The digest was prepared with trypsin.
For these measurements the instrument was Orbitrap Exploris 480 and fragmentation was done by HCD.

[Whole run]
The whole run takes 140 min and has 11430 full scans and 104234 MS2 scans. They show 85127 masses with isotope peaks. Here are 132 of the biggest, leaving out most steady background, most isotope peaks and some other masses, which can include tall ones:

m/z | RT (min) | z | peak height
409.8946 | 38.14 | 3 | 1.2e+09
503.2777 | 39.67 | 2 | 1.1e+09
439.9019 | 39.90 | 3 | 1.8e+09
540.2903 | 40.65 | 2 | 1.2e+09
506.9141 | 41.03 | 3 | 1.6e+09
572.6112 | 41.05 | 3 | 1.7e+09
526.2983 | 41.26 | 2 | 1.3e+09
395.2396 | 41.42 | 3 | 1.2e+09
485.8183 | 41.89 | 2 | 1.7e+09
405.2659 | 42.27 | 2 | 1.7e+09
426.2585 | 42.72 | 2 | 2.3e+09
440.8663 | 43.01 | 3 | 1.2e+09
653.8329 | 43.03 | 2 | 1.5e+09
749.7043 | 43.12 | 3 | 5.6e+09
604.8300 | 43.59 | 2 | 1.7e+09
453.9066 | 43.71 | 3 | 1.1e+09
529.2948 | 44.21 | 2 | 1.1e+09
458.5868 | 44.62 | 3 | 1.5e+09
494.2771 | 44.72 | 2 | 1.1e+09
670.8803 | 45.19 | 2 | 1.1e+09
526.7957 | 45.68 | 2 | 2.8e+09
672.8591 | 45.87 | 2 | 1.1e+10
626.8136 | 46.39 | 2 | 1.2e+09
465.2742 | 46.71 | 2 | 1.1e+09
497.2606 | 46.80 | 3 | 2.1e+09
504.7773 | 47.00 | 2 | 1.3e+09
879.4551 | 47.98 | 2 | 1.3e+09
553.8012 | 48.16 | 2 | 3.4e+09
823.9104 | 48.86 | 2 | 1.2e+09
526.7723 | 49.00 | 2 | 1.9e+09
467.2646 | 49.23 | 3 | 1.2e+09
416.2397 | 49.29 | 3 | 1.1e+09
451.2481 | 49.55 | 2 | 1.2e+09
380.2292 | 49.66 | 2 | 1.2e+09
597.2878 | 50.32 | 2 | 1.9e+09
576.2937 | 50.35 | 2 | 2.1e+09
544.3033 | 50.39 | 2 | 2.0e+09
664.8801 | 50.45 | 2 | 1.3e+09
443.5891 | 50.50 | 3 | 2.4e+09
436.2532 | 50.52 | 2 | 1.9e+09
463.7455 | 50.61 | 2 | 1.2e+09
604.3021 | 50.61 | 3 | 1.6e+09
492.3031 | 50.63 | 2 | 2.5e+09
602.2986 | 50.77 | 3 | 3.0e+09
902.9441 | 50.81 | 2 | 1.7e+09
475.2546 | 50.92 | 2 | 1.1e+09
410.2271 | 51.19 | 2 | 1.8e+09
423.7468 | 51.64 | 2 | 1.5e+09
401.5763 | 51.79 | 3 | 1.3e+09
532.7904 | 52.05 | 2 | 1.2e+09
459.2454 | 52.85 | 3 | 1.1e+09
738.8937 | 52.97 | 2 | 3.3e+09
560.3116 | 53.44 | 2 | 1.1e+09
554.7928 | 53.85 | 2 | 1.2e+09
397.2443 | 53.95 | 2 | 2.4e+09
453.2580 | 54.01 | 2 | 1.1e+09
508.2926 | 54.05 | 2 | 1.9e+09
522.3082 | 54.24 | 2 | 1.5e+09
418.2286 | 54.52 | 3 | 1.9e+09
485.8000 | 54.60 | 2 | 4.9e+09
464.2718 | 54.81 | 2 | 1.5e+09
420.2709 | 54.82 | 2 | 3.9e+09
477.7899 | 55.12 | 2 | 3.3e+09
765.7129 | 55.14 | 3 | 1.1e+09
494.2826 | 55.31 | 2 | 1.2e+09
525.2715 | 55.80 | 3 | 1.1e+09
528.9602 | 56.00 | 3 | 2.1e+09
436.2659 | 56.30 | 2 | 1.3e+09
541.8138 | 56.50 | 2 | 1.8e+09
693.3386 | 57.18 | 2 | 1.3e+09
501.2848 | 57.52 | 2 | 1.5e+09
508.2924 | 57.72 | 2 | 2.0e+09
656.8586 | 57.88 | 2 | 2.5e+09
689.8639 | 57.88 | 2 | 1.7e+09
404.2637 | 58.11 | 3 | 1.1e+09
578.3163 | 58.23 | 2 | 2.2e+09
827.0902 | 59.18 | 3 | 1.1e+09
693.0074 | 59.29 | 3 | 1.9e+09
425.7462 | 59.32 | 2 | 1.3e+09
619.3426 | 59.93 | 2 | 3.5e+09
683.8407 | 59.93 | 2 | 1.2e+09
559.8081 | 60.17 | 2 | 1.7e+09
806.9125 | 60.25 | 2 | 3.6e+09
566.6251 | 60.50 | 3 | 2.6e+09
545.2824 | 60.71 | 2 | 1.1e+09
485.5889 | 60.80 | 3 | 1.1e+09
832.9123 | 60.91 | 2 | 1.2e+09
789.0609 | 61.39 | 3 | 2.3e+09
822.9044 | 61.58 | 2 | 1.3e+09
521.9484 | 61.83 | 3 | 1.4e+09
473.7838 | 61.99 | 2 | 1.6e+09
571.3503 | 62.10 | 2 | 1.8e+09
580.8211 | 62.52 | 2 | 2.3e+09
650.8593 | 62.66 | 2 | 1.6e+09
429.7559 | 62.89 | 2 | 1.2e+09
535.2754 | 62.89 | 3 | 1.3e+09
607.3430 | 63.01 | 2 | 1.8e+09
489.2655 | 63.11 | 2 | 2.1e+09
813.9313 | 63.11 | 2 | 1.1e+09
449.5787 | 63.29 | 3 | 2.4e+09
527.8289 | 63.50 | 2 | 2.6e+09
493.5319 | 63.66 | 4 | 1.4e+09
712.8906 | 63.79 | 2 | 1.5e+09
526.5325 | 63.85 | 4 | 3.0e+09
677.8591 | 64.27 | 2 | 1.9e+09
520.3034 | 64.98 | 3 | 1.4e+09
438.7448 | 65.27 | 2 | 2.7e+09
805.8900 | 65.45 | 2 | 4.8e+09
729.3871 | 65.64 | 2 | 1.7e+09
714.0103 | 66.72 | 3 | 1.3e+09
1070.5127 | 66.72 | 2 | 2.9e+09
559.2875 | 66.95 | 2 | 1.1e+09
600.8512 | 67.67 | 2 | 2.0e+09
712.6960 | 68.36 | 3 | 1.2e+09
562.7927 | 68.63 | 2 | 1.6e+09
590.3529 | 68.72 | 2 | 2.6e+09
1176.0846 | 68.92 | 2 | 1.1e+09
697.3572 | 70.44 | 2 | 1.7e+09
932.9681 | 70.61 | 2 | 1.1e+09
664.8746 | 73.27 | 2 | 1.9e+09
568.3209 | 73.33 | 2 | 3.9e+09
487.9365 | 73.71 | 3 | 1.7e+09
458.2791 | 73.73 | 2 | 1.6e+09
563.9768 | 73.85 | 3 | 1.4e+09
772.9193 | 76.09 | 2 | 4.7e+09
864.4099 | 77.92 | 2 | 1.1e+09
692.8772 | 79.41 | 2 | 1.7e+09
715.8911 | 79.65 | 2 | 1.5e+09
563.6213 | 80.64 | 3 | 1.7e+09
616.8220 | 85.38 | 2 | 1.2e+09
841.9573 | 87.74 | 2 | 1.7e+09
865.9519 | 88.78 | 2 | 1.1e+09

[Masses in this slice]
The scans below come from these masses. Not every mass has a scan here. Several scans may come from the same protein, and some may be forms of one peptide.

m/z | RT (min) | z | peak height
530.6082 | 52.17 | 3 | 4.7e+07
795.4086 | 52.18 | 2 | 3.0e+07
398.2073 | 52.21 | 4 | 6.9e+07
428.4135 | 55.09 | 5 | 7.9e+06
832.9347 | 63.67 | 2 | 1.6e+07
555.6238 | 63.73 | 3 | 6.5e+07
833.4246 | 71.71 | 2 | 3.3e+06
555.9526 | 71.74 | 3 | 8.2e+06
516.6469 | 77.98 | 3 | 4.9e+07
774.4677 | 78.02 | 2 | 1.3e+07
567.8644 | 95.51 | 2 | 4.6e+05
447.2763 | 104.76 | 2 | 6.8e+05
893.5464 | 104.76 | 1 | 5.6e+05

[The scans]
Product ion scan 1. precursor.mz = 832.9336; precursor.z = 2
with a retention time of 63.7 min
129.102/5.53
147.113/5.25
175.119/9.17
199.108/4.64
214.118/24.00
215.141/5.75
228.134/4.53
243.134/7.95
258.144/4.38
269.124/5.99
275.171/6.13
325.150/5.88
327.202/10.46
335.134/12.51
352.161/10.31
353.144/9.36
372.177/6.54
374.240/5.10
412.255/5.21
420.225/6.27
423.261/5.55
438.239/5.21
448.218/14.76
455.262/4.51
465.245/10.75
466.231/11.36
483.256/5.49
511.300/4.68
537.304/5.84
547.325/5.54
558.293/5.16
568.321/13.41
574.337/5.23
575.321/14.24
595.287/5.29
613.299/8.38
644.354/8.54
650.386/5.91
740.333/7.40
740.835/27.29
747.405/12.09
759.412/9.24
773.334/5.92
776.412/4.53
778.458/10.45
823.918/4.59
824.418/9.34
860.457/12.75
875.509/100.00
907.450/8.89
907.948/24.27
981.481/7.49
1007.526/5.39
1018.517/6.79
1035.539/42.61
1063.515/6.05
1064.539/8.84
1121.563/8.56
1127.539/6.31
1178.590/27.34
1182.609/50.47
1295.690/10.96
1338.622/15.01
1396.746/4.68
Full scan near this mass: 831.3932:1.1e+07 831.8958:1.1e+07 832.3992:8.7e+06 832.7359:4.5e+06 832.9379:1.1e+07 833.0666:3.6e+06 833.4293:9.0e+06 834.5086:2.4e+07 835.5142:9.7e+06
Putative peptide: NGPTLFC[+57.0215]PPIGHVQK
P(correct): 99%
Identified fragments:
147.113,y1
275.171,y2
374.240,y3
511.300,y4
568.321,y5
778.458,y7
875.509,y8
1035.539,y9
1182.609,y10
1295.690,y11
1396.746,y12
747.405,y13^2
269.124,b3
483.256,b5
129.102,y1-H2O
258.144,y2-NH3
1018.517,y9-NH3
352.161,b4-H2O
353.144,b4-NH3
465.245,b5-H2O
466.231,b5-NH3
613.299,b6-NH3
773.334,b7-NH3
455.262,a5
824.418,p-NH3^2
199.108,internal PT
215.141,internal TL
228.134,internal VQ

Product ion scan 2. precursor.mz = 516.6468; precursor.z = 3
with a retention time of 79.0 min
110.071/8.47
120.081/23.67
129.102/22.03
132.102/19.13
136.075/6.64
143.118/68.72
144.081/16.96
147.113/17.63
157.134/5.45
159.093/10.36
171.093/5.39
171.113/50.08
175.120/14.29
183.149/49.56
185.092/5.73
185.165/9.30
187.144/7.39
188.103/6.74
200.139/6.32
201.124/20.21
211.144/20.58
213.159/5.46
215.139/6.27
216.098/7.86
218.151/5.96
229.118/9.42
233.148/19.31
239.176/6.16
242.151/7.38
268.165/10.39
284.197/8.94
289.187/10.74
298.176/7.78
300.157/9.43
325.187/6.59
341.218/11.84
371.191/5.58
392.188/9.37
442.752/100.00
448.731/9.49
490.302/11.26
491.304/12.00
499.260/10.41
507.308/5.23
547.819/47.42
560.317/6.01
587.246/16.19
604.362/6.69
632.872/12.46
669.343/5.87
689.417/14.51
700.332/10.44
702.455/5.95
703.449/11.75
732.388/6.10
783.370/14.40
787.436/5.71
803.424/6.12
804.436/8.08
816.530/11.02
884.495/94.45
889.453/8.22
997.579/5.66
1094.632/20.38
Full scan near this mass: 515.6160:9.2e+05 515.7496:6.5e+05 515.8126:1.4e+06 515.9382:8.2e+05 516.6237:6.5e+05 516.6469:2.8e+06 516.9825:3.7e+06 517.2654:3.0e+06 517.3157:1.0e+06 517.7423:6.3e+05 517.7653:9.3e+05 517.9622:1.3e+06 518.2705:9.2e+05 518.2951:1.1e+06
Putative peptide: AVLGLPIPNIKQER
P(correct): 99%
Identified fragments:
175.120,y1
560.317,y4
787.436,y6
884.495,y7
442.752,y7^2
997.579,y8
1094.632,y9
547.819,y9^2
604.362,y10^2
632.872,y11^2
689.417,y12^2
171.113,b2
284.197,b3
341.218,b4
143.118,a2
183.149,internal LP-CO
185.165,internal VL-CO
211.144,internal LP
213.159,internal VL
268.165,internal GLP
325.187,internal IPN

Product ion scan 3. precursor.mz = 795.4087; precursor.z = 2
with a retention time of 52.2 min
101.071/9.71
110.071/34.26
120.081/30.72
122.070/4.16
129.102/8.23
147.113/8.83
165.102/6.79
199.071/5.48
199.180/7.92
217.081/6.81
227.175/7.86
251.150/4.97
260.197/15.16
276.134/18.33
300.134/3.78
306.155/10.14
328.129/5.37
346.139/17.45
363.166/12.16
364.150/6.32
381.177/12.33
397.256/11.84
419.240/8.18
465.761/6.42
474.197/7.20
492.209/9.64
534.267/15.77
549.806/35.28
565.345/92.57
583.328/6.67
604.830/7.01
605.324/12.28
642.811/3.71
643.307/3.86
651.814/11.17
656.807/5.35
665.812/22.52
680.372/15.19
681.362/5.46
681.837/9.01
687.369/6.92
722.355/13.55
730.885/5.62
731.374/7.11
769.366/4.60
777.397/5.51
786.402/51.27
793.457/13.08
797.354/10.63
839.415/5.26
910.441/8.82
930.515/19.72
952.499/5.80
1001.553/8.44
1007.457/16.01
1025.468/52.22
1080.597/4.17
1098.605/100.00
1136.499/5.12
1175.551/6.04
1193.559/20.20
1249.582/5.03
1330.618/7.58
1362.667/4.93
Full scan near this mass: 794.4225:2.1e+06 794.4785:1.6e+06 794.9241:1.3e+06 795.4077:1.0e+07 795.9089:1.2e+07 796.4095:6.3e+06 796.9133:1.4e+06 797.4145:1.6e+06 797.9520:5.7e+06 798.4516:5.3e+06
Putative peptide: ESFQPAHIDPAHLK
P(correct): 99%
Identified fragments:
147.113,y1
260.197,y2
397.256,y3
565.345,y5
680.372,y6
793.457,y7
930.515,y8
465.761,y8^2
1001.553,y9
1098.605,y10
549.806,y10^2
687.369,y12^2
730.885,y13^2
217.081,b2
364.150,b3
492.209,b4
797.354,b7
910.441,b8
1025.468,b9
1193.559,b11
1330.618,b12
665.812,b12^2
722.355,b13^2
129.102,y1-H2O
1080.597,y10-H2O
604.830,y11-H2O^2
605.324,y11-NH3^2
199.071,b2-H2O
346.139,b3-H2O
474.197,b4-H2O
1007.457,b9-H2O
1175.551,b11-H2O
656.807,b12-H2O^2
769.366,a7
786.402,p-H2O^2
251.150,internal HI
276.134,internal FQ
306.155,internal PAH
363.166,internal SFQ
419.240,internal PAHI
534.267,internal PAHID
101.071,immonium Q
110.071,immonium H
120.081,immonium F

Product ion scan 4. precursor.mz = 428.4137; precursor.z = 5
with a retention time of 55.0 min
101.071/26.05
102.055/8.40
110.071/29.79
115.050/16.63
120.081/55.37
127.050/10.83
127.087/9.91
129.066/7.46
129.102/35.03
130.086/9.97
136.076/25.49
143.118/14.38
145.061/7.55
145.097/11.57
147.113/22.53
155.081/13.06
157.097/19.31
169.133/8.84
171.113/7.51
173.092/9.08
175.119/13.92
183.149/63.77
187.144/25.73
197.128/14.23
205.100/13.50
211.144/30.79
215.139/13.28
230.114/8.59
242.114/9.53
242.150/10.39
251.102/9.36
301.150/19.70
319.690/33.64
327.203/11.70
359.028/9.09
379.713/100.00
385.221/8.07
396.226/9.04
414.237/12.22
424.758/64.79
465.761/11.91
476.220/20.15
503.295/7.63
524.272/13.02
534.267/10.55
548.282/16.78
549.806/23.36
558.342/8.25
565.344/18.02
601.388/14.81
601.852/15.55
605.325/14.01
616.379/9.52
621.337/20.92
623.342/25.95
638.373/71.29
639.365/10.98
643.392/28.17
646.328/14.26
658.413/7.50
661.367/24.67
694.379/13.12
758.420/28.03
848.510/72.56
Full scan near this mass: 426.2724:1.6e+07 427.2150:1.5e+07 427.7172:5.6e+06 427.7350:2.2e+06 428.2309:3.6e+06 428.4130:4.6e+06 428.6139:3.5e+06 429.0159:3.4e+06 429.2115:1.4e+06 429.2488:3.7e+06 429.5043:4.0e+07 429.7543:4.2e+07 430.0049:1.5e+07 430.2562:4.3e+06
Against scan 3, the neutral mass is about 548.23 Da heavier. Recurring here: scan 3's y1, y5, y8^2 and y10^2.
Putative peptide: GGDYRESFQPAHIDPAHLK
P(correct): 90%
Identified fragments:
147.113,y1
565.344,y5
465.761,y8^2
549.806,y10^2
115.050,b2
129.102,y1-H2O
130.086,y1-NH3
605.325,y11-NH3^2
101.071,immonium Q
102.055,immonium E
110.071,immonium H
120.081,immonium F
136.076,immonium Y

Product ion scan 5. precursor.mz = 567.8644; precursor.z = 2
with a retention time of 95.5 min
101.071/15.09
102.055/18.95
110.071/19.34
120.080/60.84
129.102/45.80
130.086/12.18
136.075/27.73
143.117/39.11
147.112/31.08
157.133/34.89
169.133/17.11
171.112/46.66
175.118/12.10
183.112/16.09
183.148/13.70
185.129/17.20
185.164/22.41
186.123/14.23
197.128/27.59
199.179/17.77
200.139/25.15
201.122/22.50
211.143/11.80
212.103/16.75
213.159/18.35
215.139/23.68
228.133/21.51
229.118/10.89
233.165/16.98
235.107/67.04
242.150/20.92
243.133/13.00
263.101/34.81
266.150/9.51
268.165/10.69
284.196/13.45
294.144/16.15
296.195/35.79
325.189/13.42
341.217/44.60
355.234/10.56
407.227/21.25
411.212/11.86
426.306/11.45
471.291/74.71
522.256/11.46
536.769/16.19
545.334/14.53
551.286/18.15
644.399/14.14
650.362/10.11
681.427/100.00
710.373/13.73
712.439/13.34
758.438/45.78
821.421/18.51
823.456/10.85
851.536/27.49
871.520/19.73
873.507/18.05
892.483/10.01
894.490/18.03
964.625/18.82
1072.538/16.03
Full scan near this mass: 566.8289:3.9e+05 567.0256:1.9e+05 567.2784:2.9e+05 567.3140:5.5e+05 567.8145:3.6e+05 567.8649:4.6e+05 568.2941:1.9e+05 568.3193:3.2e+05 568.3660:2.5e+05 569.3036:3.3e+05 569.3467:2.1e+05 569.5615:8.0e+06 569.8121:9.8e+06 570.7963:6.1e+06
Relative to scan 2, the neutral mass is about 413.20 Da lighter. Recurring here: that scan's b2, b3 and b4. Moved by the same mass: scan 2's y4 to 147.112 (y1 here), y7 to 471.291 (y4 here), y9 to 681.427 (y6 here).
Putative peptide: AVLGLPIPNIK
P(correct): 99%
Identified fragments:
147.112,y1
471.291,y4
681.427,y6
851.536,y8
964.625,y9
171.112,b2
284.196,b3
341.217,b4
129.102,y1-H2O
130.086,y1-NH3
143.117,a2
268.165,internal GLP
325.189,internal IPN

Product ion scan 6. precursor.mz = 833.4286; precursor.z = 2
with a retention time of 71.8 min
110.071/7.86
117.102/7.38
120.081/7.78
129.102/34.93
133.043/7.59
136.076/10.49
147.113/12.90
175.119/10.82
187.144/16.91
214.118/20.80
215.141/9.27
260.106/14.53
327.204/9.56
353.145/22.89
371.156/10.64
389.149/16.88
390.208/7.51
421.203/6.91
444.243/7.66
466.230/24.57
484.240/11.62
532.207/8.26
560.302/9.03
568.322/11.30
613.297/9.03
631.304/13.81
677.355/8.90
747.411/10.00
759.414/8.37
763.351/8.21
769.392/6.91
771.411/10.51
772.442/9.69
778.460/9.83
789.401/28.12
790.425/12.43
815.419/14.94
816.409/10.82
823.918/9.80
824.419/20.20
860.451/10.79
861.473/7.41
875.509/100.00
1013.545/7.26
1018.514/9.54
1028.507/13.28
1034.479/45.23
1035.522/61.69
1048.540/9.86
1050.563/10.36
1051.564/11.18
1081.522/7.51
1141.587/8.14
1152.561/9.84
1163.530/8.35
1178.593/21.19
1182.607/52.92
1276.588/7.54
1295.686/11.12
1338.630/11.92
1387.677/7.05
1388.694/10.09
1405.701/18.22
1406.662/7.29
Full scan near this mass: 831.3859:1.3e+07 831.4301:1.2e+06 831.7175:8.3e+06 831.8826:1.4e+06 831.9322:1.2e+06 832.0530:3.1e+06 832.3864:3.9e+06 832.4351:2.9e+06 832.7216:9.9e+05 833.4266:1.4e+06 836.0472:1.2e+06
Compared with scan 1, the neutral mass is about 0.99 Da heavier. Recurring here: that scan's y1, y5, y7, y8, y9, y10, y11 and y13^2. Moved by the same mass: scan 1's b5 to 484.240.
Putative peptide: N[+0.9840]GPTLFC[+57.0215]PPIGHVQK
P(correct): 98%
Identified fragments:
147.113,y1
568.322,y5
778.460,y7
875.509,y8
1035.522,y9
1182.607,y10
1295.686,y11
747.411,y13^2
371.156,b4
484.240,b5
631.304,b6
129.102,y1-H2O
1018.514,y9-NH3
353.145,b4-H2O
466.230,b5-H2O
613.297,b6-H2O
1081.522,b10-NH3
824.419,p-H2O^2
187.144,internal TL-CO
215.141,internal TL
110.071,immonium H
120.081,immonium F
133.043,immonium C(cam)

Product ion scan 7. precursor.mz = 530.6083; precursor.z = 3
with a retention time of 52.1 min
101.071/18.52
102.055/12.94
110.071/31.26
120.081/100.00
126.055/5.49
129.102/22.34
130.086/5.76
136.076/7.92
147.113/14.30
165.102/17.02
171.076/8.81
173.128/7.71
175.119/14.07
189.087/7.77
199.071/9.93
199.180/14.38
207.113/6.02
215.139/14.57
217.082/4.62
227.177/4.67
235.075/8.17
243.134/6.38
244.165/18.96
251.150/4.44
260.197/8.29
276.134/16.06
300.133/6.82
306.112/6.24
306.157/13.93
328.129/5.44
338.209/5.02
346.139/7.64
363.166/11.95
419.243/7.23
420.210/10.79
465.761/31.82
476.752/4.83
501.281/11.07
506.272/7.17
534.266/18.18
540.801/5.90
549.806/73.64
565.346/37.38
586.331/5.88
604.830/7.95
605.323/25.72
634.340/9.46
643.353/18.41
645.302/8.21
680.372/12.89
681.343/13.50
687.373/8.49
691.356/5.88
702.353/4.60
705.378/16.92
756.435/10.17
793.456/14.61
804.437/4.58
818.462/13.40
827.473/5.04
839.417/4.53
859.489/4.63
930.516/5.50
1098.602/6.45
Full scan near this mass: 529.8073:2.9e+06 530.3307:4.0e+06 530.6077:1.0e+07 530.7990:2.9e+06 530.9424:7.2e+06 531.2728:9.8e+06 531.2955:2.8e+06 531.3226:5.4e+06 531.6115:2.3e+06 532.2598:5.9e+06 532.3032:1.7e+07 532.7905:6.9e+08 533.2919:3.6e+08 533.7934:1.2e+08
The same neutral mass as scan 3, at another charge and at about the same time. Recurring here: that scan's y5, y6, y7, y8, y8^2, y10, y10^2 and y12^2.
Putative peptide: ESFQPAHIDPAHLK
P(correct): 99%
Identified fragments:
147.113,y1
260.197,y2
565.346,y5
680.372,y6
793.456,y7
930.516,y8
465.761,y8^2
501.281,y9^2
1098.602,y10
549.806,y10^2
687.373,y12^2
217.082,b2
129.102,y1-H2O
130.086,y1-NH3
540.801,y10-H2O^2
604.830,y11-H2O^2
605.323,y11-NH3^2
199.071,b2-H2O
346.139,b3-H2O
102.055,a1
189.087,a2
251.150,internal HI
276.134,internal FQ
306.157,internal PAH
363.166,internal SFQ
419.243,internal PAHI
534.266,internal PAHID
101.071,immonium Q
110.071,immonium H
120.081,immonium F

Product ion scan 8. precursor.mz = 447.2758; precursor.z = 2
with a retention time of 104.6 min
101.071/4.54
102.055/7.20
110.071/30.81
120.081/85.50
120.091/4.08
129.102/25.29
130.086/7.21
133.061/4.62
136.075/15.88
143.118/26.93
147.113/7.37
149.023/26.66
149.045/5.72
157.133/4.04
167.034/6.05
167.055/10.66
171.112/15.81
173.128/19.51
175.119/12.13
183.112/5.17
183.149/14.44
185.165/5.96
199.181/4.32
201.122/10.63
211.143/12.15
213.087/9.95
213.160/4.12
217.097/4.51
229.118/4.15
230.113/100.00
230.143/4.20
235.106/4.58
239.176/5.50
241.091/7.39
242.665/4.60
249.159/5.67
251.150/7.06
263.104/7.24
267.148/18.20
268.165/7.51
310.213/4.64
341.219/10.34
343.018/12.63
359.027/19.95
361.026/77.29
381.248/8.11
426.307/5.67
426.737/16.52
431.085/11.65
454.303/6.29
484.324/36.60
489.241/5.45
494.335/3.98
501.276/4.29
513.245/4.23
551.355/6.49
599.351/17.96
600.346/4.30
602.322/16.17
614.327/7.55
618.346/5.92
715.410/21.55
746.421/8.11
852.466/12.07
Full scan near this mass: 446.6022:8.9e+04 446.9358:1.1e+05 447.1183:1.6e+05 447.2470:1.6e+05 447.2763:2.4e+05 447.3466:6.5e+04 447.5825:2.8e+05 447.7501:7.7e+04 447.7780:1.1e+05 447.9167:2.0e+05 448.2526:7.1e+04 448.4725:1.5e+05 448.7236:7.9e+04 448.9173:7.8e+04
Against scan 5, this peptide measures about 241.18 Da lighter. Recurring here: that scan's b2 and b4. Shifted by that mass: that scan's y4 to 230.113 (y2 here).
Putative peptide: AVLGLPIPN
P(correct): 99%
Identified fragments:
133.061,y1
230.113,y2
171.112,b2
341.219,b4
454.303,b5
551.355,b6
213.087,y2-NH3
143.118,a2
426.307,a5
268.165,internal GLP
381.248,internal LGLP

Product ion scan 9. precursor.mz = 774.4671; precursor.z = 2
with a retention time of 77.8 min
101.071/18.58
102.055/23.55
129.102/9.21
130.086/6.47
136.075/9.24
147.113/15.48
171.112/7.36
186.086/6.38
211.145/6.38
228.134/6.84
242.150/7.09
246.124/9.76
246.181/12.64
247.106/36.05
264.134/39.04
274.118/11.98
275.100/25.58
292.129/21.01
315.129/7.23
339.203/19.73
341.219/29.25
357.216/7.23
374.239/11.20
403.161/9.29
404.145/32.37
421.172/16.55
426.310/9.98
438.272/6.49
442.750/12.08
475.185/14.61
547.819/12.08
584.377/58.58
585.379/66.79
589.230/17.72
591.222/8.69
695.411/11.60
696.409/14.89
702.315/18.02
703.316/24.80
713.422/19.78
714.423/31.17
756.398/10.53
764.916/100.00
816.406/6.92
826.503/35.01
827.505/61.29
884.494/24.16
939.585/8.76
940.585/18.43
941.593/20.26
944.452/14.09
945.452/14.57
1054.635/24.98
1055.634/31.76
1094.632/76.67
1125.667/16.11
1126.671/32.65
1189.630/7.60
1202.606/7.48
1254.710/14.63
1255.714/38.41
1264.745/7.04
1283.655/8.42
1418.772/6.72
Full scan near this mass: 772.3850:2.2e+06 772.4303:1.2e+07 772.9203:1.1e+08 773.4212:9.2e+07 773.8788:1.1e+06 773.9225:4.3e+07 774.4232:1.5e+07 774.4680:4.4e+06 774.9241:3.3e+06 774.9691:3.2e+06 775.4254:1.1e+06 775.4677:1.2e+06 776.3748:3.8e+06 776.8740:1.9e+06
The same neutral mass as scan 2, at another charge. Recurring here: that scan's b2, b4, y7, y7^2, y9 and y9^2.
Putative peptide: AVLGLPIPNIKQER
P(correct): 90%
Identified fragments:
884.494,y7
442.750,y7^2
1094.632,y9
547.819,y9^2
1264.745,y11
171.112,b2
341.219,b4
101.071,immonium Q
102.055,immonium E
Apparently also in the isolation window: QYEANIIEPLQVK (2+, m/z 772.92): y1 147.113, y2 246.181, b2 292.129, y3 374.239, b3 421.172, y5 584.377, y6 713.422, y7 826.503, y8 939.585

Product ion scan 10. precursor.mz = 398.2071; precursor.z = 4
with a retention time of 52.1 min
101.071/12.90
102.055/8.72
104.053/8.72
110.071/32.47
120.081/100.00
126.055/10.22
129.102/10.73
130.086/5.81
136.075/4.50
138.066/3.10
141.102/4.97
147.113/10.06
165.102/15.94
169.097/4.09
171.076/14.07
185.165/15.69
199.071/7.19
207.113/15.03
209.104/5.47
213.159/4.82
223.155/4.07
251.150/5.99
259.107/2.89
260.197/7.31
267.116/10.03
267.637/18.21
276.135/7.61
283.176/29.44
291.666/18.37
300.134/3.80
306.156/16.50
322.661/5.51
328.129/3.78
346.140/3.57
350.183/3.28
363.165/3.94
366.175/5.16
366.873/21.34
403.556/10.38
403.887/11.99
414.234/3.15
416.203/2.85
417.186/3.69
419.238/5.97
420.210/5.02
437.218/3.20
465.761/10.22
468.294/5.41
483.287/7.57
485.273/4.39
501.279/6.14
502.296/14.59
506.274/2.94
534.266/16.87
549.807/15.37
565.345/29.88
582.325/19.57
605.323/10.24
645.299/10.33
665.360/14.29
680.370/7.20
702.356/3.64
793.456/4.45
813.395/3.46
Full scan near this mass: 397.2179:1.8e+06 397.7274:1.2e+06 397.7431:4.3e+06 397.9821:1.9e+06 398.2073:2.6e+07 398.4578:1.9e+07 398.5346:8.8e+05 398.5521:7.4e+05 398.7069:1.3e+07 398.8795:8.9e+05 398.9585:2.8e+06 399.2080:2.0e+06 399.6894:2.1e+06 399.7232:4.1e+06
The same neutral mass as scan 3, in a different charge state and at about the same time. Recurring here: that scan's y1, y2, y5, y6, y7, y8^2 and y10^2.
Putative peptide: ESFQPAHIDPAHLK
P(correct): 99%
Identified fragments:
147.113,y1
260.197,y2
468.294,y4
565.345,y5
283.176,y5^2
680.370,y6
793.456,y7
465.761,y8^2
501.279,y9^2
549.807,y10^2
366.873,y10^3
129.102,y1-H2O
130.086,y1-NH3
605.323,y11-NH3^2
199.071,b2-H2O
346.140,b3-H2O
102.055,a1
141.102,internal PA-CO
169.097,internal PA
209.104,internal AH
223.155,internal HI-CO
251.150,internal HI
276.135,internal FQ
306.156,internal PAH
363.165,internal SFQ
366.175,internal HID
419.238,internal PAHI
534.266,internal PAHID
101.071,immonium Q
110.071,immonium H
120.081,immonium F

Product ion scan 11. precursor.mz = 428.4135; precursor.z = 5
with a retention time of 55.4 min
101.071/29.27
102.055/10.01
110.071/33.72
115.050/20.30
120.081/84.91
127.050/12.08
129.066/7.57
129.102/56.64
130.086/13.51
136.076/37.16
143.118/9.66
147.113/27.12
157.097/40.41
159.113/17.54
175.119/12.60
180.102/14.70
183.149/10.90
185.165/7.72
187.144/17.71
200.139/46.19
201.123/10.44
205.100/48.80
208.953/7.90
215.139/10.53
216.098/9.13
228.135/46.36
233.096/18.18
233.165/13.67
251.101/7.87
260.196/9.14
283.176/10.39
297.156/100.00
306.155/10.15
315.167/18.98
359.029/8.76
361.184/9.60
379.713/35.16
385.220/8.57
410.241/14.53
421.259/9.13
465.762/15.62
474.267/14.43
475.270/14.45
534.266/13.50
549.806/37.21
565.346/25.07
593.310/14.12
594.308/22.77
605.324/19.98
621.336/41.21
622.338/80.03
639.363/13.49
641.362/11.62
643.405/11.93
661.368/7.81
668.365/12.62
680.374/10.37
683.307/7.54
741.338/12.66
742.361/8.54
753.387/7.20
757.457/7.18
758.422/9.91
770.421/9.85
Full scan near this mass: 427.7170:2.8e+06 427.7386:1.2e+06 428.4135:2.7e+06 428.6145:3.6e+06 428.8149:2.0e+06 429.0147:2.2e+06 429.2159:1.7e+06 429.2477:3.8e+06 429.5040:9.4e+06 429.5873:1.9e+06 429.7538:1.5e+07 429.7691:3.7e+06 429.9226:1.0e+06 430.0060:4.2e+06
Same precursor as scan 4 and at about the same time. Shared peaks include that scan's b2, y1, y5, y8^2 and y10^2.
Putative peptide: GGDYRESFQPAHIDPAHLK
P(correct): 90%
Identified fragments:
147.113,y1
260.196,y2
565.346,y5
283.176,y5^2
680.374,y6
465.762,y8^2
549.806,y10^2
115.050,b2
129.102,y1-H2O
130.086,y1-NH3
605.324,y11-NH3^2
297.156,internal QPA
306.155,internal PAH
534.266,internal PAHID
101.071,immonium Q
102.055,immonium E
110.071,immonium H
120.081,immonium F
136.076,immonium Y

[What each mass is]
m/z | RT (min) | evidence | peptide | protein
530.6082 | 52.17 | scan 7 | ESFQPAHIDPAHLK | purT
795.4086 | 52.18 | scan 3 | ESFQPAHIDPAHLK | purT
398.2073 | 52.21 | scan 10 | ESFQPAHIDPAHLK | purT
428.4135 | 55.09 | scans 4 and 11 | GGDYRESFQPAHIDPAHLK | purT
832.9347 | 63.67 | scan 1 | NGPTLFC[+57.0215]PPIGHVQK | purT
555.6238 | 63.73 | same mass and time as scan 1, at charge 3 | NGPTLFC[+57.0215]PPIGHVQK | purT
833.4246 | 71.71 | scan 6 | N[+0.9840]GPTLFC[+57.0215]PPIGHVQK | purT
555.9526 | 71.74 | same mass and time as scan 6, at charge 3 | N[+0.9840]GPTLFC[+57.0215]PPIGHVQK | purT
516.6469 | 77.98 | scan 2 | AVLGLPIPNIKQER | purT
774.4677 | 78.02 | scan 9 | AVLGLPIPNIKQER | purT
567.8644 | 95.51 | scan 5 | AVLGLPIPNIK | purT
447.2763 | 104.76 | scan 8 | AVLGLPIPN | purT
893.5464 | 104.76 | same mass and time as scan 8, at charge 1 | AVLGLPIPN | purT

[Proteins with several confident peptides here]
- Scans 1, 2, 3, 4, 5, 6, 7, 8, 9, 10 and 11: 6 peptides of Formate-dependent phosphoribosylglycinamide formyltransferase (purT, A0AAQ0LQ91, Bacteroides intestinalis). These scans cover residues 202-235 and 298-311 of its 388 residues.